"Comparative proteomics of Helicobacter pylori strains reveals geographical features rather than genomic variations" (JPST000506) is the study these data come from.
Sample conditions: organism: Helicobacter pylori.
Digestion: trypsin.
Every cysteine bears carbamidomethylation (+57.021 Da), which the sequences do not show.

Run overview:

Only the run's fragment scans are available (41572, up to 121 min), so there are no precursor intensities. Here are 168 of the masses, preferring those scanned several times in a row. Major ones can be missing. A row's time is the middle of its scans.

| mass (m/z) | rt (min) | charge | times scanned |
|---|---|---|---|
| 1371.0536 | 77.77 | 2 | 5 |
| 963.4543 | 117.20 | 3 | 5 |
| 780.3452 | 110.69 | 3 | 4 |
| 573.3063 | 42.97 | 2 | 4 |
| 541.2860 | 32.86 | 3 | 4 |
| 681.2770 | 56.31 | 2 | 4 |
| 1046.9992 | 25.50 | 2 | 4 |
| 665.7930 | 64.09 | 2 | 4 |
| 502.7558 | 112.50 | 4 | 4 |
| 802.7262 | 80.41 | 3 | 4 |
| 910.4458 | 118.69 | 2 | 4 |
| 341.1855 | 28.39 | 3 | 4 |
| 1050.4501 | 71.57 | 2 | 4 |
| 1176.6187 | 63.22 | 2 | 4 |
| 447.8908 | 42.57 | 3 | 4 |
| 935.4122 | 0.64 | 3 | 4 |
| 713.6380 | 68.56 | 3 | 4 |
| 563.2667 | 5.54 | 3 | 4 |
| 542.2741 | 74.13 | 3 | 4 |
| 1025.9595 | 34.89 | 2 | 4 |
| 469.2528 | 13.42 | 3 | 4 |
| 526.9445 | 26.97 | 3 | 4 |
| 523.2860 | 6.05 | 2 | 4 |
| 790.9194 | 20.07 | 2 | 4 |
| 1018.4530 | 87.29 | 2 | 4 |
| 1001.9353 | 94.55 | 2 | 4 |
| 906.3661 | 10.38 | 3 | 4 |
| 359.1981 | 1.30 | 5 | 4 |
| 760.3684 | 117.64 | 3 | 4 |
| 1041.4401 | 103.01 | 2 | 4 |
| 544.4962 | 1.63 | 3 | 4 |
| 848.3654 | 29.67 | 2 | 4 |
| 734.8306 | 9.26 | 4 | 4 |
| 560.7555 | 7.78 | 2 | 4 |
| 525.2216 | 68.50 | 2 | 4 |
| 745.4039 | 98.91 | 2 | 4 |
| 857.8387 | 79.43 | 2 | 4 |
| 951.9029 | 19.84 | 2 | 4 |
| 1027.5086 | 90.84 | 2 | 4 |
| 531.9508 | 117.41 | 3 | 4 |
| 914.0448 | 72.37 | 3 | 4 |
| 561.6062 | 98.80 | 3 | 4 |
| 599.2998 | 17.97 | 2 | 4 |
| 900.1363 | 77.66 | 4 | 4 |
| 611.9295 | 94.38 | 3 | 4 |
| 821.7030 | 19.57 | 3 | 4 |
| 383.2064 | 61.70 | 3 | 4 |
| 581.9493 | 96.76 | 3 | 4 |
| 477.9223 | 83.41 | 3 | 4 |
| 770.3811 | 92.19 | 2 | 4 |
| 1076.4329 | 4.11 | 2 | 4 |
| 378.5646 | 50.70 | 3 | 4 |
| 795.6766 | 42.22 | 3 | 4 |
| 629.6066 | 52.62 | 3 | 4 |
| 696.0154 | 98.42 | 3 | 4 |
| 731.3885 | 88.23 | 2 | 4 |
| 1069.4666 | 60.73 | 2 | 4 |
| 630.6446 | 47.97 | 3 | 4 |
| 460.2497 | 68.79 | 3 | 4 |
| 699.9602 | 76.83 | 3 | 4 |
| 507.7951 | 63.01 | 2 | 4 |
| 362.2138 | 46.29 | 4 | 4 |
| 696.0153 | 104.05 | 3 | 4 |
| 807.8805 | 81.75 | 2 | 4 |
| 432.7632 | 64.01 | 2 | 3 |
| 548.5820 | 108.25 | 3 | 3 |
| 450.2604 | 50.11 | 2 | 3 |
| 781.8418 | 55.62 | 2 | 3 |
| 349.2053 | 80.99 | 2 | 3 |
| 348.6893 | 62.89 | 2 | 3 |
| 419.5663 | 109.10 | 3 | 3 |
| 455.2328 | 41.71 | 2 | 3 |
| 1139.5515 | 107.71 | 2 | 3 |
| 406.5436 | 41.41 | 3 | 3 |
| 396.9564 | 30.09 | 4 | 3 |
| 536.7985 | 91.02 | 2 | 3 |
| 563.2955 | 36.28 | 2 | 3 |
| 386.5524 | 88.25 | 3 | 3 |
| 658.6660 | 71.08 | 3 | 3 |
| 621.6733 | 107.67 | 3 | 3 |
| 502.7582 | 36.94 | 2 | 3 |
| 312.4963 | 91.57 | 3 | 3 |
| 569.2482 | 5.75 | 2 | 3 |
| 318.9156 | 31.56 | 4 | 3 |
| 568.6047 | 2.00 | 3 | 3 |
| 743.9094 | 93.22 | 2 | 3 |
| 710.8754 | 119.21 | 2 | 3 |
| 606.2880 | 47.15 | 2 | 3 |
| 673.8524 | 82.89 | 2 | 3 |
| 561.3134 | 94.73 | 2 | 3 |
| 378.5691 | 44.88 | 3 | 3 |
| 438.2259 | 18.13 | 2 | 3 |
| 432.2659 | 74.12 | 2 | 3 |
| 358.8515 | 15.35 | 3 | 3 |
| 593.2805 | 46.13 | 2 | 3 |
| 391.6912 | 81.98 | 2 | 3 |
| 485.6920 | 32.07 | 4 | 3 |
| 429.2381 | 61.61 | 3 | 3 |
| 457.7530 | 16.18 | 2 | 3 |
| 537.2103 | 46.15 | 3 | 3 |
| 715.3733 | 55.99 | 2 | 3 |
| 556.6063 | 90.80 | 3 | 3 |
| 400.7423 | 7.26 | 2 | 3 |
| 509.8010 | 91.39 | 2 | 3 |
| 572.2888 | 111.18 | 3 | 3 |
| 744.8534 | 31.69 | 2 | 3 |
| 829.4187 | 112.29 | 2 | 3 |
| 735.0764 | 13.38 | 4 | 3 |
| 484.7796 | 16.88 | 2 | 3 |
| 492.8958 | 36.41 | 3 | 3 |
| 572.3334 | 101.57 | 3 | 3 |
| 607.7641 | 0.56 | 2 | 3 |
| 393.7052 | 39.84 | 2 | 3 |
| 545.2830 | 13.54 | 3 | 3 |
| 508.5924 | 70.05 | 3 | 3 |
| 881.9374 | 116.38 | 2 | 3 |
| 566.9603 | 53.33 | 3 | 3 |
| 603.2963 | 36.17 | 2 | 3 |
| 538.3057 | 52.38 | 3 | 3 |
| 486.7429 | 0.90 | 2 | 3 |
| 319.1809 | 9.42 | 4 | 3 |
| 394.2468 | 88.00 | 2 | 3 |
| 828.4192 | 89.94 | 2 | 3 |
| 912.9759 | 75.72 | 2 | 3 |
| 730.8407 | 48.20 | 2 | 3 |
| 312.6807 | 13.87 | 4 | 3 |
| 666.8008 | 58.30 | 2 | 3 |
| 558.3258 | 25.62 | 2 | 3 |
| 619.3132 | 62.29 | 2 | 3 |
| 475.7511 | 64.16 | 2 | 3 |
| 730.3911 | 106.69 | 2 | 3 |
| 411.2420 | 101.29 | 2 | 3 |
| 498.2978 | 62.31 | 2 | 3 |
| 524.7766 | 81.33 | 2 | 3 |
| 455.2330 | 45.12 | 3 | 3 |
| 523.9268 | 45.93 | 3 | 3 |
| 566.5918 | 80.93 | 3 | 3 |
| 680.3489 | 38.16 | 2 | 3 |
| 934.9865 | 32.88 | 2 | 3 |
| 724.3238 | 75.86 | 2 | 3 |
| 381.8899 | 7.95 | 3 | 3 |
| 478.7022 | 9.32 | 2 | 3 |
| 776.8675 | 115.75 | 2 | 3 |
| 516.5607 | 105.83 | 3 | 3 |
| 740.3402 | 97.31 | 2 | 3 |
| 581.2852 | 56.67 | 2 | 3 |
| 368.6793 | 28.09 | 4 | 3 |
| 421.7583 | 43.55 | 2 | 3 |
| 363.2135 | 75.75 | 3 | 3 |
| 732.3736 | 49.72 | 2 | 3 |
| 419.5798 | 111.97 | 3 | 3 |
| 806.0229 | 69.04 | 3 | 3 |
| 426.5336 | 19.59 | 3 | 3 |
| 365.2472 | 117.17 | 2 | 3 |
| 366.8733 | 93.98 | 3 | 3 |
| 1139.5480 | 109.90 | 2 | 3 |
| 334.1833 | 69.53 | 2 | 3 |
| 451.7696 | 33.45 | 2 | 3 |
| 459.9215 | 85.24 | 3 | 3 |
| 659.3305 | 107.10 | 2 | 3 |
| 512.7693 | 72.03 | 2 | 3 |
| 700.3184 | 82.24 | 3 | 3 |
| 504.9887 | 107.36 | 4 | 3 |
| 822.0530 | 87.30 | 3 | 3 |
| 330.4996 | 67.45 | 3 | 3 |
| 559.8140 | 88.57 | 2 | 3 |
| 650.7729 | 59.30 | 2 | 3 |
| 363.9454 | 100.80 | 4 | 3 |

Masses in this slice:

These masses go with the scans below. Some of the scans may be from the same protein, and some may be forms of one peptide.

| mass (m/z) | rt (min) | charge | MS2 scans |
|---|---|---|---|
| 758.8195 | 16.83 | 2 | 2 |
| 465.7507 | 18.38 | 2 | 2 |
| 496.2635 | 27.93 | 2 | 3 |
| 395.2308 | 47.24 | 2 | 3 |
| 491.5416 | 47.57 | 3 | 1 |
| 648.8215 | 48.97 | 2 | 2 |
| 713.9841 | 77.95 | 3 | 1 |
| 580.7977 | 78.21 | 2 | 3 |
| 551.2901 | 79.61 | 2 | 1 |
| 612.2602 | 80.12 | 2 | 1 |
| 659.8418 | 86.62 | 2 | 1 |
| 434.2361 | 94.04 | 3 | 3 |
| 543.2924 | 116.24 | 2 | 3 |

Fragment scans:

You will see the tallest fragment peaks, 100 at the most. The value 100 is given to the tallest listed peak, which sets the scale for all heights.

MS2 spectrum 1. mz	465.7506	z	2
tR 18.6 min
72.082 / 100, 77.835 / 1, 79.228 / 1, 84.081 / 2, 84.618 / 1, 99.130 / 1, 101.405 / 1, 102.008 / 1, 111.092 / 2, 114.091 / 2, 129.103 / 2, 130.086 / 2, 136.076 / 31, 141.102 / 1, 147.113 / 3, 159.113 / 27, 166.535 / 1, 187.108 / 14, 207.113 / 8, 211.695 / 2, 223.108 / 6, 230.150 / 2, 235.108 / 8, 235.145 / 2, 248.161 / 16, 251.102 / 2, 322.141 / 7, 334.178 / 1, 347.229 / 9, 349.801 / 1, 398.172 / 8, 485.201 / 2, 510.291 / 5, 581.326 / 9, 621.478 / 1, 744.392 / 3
Peptide call: VSYAYVTK
Confidence: 99%
What each peak is:
147.11	y1
248.16	y2
347.23	y3
510.29	y4
581.33	y5
744.39	y6
187.11	b2
129.10	y1-H2O
130.09	y1-NH3
230.15	y2-H2O
159.11	a2
207.11	internal YA-CO
223.11	internal SY-CO
235.11	internal YA
251.10	internal SY
322.14	internal SYA
334.18	internal AYV
398.17	internal YAY
485.20	internal SYAY
72.08	immonium V
84.08	immonium K-NH3
136.08	immonium Y

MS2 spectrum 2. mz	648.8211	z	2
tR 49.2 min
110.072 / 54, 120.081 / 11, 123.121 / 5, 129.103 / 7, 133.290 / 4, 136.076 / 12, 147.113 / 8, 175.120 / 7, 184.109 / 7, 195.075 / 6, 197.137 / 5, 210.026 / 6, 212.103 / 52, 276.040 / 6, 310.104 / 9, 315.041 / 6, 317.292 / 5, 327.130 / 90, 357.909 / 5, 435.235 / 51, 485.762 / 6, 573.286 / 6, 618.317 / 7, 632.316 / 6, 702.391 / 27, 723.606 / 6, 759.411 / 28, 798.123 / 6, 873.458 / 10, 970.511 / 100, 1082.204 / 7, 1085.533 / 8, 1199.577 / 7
Peptide call: PNDPNGPGLPYR
Confidence: 99%
What each peak is:
175.12	y1
435.24	y3
702.39	y6
759.41	y7
873.46	y8
970.51	y9
485.76	y9++
1085.53	y10
1199.58	y11
212.10	b2
327.13	b3
195.08	b2-NH3
310.10	b3-NH3
184.11	a2
136.08	immonium Y

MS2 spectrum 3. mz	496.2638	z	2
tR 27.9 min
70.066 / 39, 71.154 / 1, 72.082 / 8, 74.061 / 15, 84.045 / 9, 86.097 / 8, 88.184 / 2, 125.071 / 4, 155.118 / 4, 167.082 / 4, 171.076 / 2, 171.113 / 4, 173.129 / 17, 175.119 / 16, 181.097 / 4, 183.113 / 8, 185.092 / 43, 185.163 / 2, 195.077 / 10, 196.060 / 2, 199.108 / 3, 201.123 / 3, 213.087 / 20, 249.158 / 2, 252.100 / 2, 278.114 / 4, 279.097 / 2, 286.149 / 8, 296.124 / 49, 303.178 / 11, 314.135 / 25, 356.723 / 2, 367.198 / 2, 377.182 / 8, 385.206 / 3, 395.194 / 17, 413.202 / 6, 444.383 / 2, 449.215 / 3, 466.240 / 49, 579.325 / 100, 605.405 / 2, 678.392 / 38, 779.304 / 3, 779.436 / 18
Peptide call: DPTVIYQR
Confidence: 99%
What each peak is:
175.12	y1
303.18	y2
466.24	y3
579.33	y4
678.39	y5
779.44	y6
213.09	b2
314.14	b3
413.20	b4
286.15	y2-NH3
449.22	y3-NH3
195.08	b2-H2O
296.12	b3-H2O
395.19	b4-H2O
185.09	a2
385.21	a4
171.11	internal PT-CO
173.13	internal TV-CO
181.10	internal PT-H2O
183.11	internal TV-H2O
199.11	internal PT
201.12	internal TV
70.07	immonium P
72.08	immonium V
74.06	immonium T
84.05	immonium Q-NH3
86.10	immonium L/I

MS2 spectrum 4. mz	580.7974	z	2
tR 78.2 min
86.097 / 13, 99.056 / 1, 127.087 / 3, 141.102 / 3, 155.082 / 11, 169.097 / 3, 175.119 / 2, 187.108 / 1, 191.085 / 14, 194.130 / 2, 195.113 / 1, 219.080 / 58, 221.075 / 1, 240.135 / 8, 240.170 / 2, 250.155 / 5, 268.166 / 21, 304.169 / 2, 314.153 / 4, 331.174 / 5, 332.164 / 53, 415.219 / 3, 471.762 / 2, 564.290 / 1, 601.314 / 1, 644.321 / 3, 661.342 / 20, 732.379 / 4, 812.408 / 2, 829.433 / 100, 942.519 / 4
Peptide call: M(ox)ALPAPGFNAR
Confidence: 99%
What each peak is:
175.12	y1
564.29	y5
661.34	y6
331.17	y6++
732.38	y7
829.43	y8
415.22	y8++
942.52	y9
471.76	y9++
219.08	b2
332.16	b3
644.32	y6-NH3
812.41	y8-NH3
155.08	b2-CH4SO
268.17	b3-CH4SO
314.15	b3-H2O
191.09	a2
304.17	a3
141.10	internal PA-CO
169.10	internal PA
86.10	immonium L/I

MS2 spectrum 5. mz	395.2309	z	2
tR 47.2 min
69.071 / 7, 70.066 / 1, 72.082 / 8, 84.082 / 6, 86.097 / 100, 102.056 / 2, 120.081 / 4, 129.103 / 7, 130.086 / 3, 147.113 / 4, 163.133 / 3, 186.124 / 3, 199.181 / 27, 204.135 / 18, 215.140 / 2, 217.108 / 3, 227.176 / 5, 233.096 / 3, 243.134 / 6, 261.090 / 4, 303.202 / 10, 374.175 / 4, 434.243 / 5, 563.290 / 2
Peptide call: ILEMGVK
Confidence: 90%
Next best: ILEMVGK (5%)
Two adjacent residues could be the other way round.
What each peak is (first sequence):
147.11	y1
303.20	y3
434.24	y4
563.29	y5
227.18	b2
129.10	y1-H2O
130.09	y1-NH3
199.18	a2
215.14	internal LE-CO
233.10	internal EM-CO
243.13	internal LE
261.09	internal EM
374.18	internal LEM
72.08	immonium V
84.08	immonium K-NH3
86.10	immonium L/I
102.06	immonium E

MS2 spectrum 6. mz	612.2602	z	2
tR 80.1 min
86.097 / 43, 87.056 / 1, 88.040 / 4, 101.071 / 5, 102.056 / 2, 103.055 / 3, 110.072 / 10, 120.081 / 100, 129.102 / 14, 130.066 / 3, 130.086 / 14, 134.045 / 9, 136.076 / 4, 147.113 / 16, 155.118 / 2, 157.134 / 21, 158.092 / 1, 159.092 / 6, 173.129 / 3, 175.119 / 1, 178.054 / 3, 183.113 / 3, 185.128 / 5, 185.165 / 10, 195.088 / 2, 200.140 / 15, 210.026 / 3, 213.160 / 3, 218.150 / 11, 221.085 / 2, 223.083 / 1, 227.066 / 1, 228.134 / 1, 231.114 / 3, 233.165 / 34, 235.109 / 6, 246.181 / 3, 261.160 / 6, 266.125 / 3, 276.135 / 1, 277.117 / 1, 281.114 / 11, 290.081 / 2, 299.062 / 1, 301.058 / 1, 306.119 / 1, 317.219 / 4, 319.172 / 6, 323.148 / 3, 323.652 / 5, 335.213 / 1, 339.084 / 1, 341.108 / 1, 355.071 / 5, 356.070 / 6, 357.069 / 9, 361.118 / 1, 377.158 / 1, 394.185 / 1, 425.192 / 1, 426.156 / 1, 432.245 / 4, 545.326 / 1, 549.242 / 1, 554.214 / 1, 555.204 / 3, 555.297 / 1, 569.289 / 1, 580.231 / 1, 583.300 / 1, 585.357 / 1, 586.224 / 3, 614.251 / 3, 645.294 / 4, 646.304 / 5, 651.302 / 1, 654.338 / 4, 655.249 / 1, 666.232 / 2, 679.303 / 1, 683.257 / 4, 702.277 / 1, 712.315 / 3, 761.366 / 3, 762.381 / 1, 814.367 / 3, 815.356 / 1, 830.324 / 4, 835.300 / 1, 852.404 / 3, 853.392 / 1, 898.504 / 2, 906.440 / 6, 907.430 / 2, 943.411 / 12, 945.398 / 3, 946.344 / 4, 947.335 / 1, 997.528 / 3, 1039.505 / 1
Peptide call: LFQGHACEFD
Confidence: 99%
What each peak is:
134.05	y1
281.11	y2
835.30	y7
261.16	b2
583.30	b5
654.34	b6
814.37	b7
943.41	b8
946.34	y8-NH3
233.17	a2
195.09	internal GH
266.13	internal GHA
276.14	internal FQ
277.12	internal EF
290.08	internal CE
323.15	internal QGH
361.12	internal ACE
394.19	internal QGHA
426.16	internal GHAC
86.10	immonium L/I
88.04	immonium D
101.07	immonium Q
102.06	immonium E
110.07	immonium H
120.08	immonium F

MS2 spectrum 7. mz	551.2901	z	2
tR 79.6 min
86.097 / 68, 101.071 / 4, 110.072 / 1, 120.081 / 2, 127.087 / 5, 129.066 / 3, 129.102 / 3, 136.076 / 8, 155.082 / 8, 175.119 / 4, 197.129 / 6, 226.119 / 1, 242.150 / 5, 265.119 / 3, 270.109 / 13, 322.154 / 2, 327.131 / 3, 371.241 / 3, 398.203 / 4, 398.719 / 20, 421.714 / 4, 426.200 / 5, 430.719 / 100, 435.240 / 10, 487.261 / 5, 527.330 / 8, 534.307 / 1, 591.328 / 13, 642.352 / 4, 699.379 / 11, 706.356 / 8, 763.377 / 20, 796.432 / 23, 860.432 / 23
Peptide call: GALPGDGVLM(ox)R
Confidence: 99%
What each peak is:
175.12	y1
322.15	y2
435.24	y3
534.31	y4
591.33	y5
706.36	y6
763.38	y7
860.43	y8
430.72	y8++
487.26	y9++
129.07	b2
242.15	b3
371.24	y3-CH4SO
527.33	y5-CH4SO
699.38	y7-CH4SO
796.43	y8-CH4SO
398.72	y8-CH4SO++
421.71	y8-H2O++
101.07	a2
127.09	internal PG-CO
155.08	internal PG
270.11	internal PGD
327.13	internal PGDG
426.20	internal PGDGV
86.10	immonium L/I

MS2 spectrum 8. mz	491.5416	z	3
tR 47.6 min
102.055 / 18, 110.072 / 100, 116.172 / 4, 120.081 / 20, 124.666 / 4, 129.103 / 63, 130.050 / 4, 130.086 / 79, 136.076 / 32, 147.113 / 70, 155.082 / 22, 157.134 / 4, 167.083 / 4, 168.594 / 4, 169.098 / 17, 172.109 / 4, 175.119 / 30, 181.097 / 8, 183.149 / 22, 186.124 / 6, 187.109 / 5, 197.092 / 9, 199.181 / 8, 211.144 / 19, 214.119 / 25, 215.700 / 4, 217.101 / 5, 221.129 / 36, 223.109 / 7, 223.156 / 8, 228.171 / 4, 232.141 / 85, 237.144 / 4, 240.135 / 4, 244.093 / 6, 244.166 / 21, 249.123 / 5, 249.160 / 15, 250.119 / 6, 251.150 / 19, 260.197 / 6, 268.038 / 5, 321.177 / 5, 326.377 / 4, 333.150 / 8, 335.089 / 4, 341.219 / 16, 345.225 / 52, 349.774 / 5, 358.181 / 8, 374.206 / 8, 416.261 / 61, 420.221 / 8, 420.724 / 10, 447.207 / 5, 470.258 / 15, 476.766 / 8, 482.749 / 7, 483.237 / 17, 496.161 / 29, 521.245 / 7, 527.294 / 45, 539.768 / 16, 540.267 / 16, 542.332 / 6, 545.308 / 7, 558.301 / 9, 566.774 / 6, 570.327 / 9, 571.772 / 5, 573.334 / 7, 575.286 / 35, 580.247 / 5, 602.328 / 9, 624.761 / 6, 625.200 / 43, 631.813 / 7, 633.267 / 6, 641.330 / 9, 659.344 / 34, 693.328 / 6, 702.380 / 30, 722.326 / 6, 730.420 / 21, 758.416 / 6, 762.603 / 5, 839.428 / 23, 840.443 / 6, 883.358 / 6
Peptide call: none found

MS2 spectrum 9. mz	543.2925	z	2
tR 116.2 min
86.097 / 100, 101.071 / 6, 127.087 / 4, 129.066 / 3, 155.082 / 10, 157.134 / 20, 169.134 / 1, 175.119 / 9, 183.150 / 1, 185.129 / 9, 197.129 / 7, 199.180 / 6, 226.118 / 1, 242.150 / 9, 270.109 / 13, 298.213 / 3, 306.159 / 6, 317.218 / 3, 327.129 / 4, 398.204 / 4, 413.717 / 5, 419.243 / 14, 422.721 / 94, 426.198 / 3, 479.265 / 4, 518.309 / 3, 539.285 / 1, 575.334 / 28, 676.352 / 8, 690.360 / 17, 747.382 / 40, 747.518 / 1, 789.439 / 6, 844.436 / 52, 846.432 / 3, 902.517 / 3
Against scan 7, this peptide measures about 16.00 Da lighter. The peaks in common include that scan's b2, b3 and y1. Moved by the same mass: scan 7's y2 to 306.16, y3 to 419.24, y4 to 518.31, y5 to 575.33, y6 to 690.36.
Peptide call: GALPGDGVLMR
Confidence: 99%
What each peak is:
175.12	y1
306.16	y2
419.24	y3
518.31	y4
575.33	y5
690.36	y6
747.38	y7
844.44	y8
422.72	y8++
479.27	y9++
129.07	b2
242.15	b3
413.72	y8-H2O++
101.07	a2
127.09	internal PG-CO
155.08	internal PG
270.11	internal PGD
327.13	internal PGDG
426.20	internal PGDGV
539.29	internal PGDGVL
86.10	immonium L/I
Looks chimeric with: AILITEEGIK (2+), giving b2 185.13, b3 298.21, y3 317.22, y6 676.35, y7 789.44, y8 902.52

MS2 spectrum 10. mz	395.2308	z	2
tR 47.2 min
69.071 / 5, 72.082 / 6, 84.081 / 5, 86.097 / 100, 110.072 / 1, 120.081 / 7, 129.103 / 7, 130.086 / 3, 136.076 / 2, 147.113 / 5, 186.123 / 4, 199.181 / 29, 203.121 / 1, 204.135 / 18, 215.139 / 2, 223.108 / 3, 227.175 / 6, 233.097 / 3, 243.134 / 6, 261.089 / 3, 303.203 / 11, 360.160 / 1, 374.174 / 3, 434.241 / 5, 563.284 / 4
The same precursor as scan 5 and at about the same time. Shared peaks include that scan's b2, y1, y3, y4 and y5.
Peptide call: ILEMGVK
Confidence: 95%
What each peak is:
147.11	y1
303.20	y3
434.24	y4
563.28	y5
227.18	b2
129.10	y1-H2O
130.09	y1-NH3
199.18	a2
215.14	internal LE-CO
233.10	internal EM-CO
243.13	internal LE
261.09	internal EM
374.17	internal LEM
72.08	immonium V
84.08	immonium K-NH3
86.10	immonium L/I

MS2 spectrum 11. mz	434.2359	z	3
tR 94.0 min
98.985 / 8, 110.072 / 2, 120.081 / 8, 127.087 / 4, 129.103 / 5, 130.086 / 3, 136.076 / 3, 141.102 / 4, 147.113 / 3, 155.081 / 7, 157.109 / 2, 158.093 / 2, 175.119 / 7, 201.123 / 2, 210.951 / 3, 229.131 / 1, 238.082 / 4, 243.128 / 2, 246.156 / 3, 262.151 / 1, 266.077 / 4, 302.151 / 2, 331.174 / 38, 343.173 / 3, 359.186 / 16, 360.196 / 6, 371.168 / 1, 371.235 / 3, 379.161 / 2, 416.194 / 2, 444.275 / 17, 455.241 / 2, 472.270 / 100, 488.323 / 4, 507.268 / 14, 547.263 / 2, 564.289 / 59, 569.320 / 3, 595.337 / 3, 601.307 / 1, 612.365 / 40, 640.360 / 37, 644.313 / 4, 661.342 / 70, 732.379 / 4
Relative to scan 4, this peptide measures about 140.11 Da heavier. Shared peaks include that scan's y1, y5, y6, y6++ and y7. Shifted by that mass: that scan's b2 to 359.19 (b3 here), b3 to 472.27 (b4 here).
Peptide call: RMALPAPGFNAR
Confidence: 99%
What each peak is:
175.12	y1
246.16	y2
360.20	y3
507.27	y4
564.29	y5
661.34	y6
331.17	y6++
732.38	y7
359.19	b3
472.27	b4
569.32	b5
640.36	b6
157.11	y1-H2O
158.09	y1-NH3
229.13	y2-NH3
343.17	y3-NH3
547.26	y5-NH3
644.31	y6-NH3
455.24	b4-NH3
444.28	a4
612.37	a6
127.09	internal PG-CO
155.08	internal PG
302.15	internal PGF
416.19	internal PGFN
120.08	immonium F

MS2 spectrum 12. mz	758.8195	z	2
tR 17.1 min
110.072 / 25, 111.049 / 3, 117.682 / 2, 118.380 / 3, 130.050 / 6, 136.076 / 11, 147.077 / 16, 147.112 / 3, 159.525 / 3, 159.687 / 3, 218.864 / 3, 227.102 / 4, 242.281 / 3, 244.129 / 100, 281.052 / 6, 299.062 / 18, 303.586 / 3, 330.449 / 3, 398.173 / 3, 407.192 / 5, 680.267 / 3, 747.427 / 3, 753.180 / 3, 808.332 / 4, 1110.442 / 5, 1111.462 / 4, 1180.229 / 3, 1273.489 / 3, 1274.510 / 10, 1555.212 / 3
Peptide call: HYYTDQSSQYPQ
Confidence: 90%
What each peak is:
147.08	y1
244.13	y2
407.19	y3
680.27	b5
808.33	b6
1110.44	b9
130.05	y1-NH3
227.10	y2-NH3
110.07	immonium H
136.08	immonium Y

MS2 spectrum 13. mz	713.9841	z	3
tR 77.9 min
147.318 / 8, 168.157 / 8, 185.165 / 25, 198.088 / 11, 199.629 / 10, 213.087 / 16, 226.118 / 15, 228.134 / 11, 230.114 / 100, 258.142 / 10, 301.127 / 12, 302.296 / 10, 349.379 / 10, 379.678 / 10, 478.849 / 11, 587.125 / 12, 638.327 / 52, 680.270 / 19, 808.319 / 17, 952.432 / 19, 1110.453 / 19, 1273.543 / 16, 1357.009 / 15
Against scan 12, this peptide measures about 623.31 Da heavier. Shared peaks include scan 12's b5, b6 and b9.
Peptide call: HYYTDQSSQYPQNLNAPN
Confidence: 90%
What each peak is:
230.11	y2
301.13	b2
680.27	b5
808.32	b6
1110.45	b9
213.09	y2-NH3
226.12	internal PQ
228.13	internal NL
638.33	internal PQNLNA

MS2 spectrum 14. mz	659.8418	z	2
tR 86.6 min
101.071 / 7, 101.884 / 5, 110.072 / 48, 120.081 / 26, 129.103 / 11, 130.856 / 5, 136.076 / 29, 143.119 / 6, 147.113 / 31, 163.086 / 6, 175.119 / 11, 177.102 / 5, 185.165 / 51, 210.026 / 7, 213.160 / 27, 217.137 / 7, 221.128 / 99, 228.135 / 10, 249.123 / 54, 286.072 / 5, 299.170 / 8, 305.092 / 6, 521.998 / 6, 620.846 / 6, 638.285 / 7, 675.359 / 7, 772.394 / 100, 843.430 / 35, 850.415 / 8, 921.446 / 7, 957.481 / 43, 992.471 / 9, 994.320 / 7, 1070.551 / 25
Peptide call: TFLNAPSENAVR
Confidence: 90%
What each peak is:
175.12	y1
772.39	y7
843.43	y8
957.48	y9
1070.55	y10
249.12	b2
221.13	a2
228.14	internal LN
299.17	internal LNA
120.08	immonium F

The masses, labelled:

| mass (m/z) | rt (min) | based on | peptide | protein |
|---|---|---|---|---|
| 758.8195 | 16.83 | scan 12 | HYYTDQSSQYPQ | TonB-dependent receptor (A0A496J8U4) |
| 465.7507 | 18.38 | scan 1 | VSYAYVTK | TonB-dependent receptor (A0A496J8U4) |
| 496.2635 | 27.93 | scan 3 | DPTVIYQR | TonB-dependent receptor (A0A496J8U4) |
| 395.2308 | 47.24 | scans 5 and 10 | ILEMGVK | DNA topoisomerase (A0AAE7DUX1) |
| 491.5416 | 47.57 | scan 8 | unknown | - |
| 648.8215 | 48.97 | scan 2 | PNDPNGPGLPYR | TonB-dependent receptor (A0A496J8U4) |
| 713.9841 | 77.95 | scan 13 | HYYTDQSSQYPQNLNAPN | TonB-dependent receptor (A0A496J8U4) |
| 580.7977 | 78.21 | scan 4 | M(ox)ALPAPGFNAR | TonB-dependent receptor (A0A496J8U4) |
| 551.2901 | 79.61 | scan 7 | GALPGDGVLM(ox)R | TonB-dependent receptor (A0A496J8U4) |
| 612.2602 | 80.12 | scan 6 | LFQGHACEFD | a variant or close relative of Adenine methyltransferase (A0AB37UYV5) |
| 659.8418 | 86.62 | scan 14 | TFLNAPSENAVR | Adenine methyltransferase (A0AB37UYV5) |
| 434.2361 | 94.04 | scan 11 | RMALPAPGFNAR | TonB-dependent receptor (A0A496J8U4) |
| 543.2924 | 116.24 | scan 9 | GALPGDGVLMR | TonB-dependent receptor (A0A496J8U4) |

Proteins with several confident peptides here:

- Scans 1, 2, 3, 4, 7, 9, 11, 12 and 13: 8 peptides of TonB-dependent receptor (DD776_08165, A0A496J8U4). These scans cover residues 515-544, 619-645 and 861-872 of its 879 residues.
- Scans 6 and 14: 2 peptides of Adenine methyltransferase (EC547_06960, A0AB37UYV5) or of its close relatives.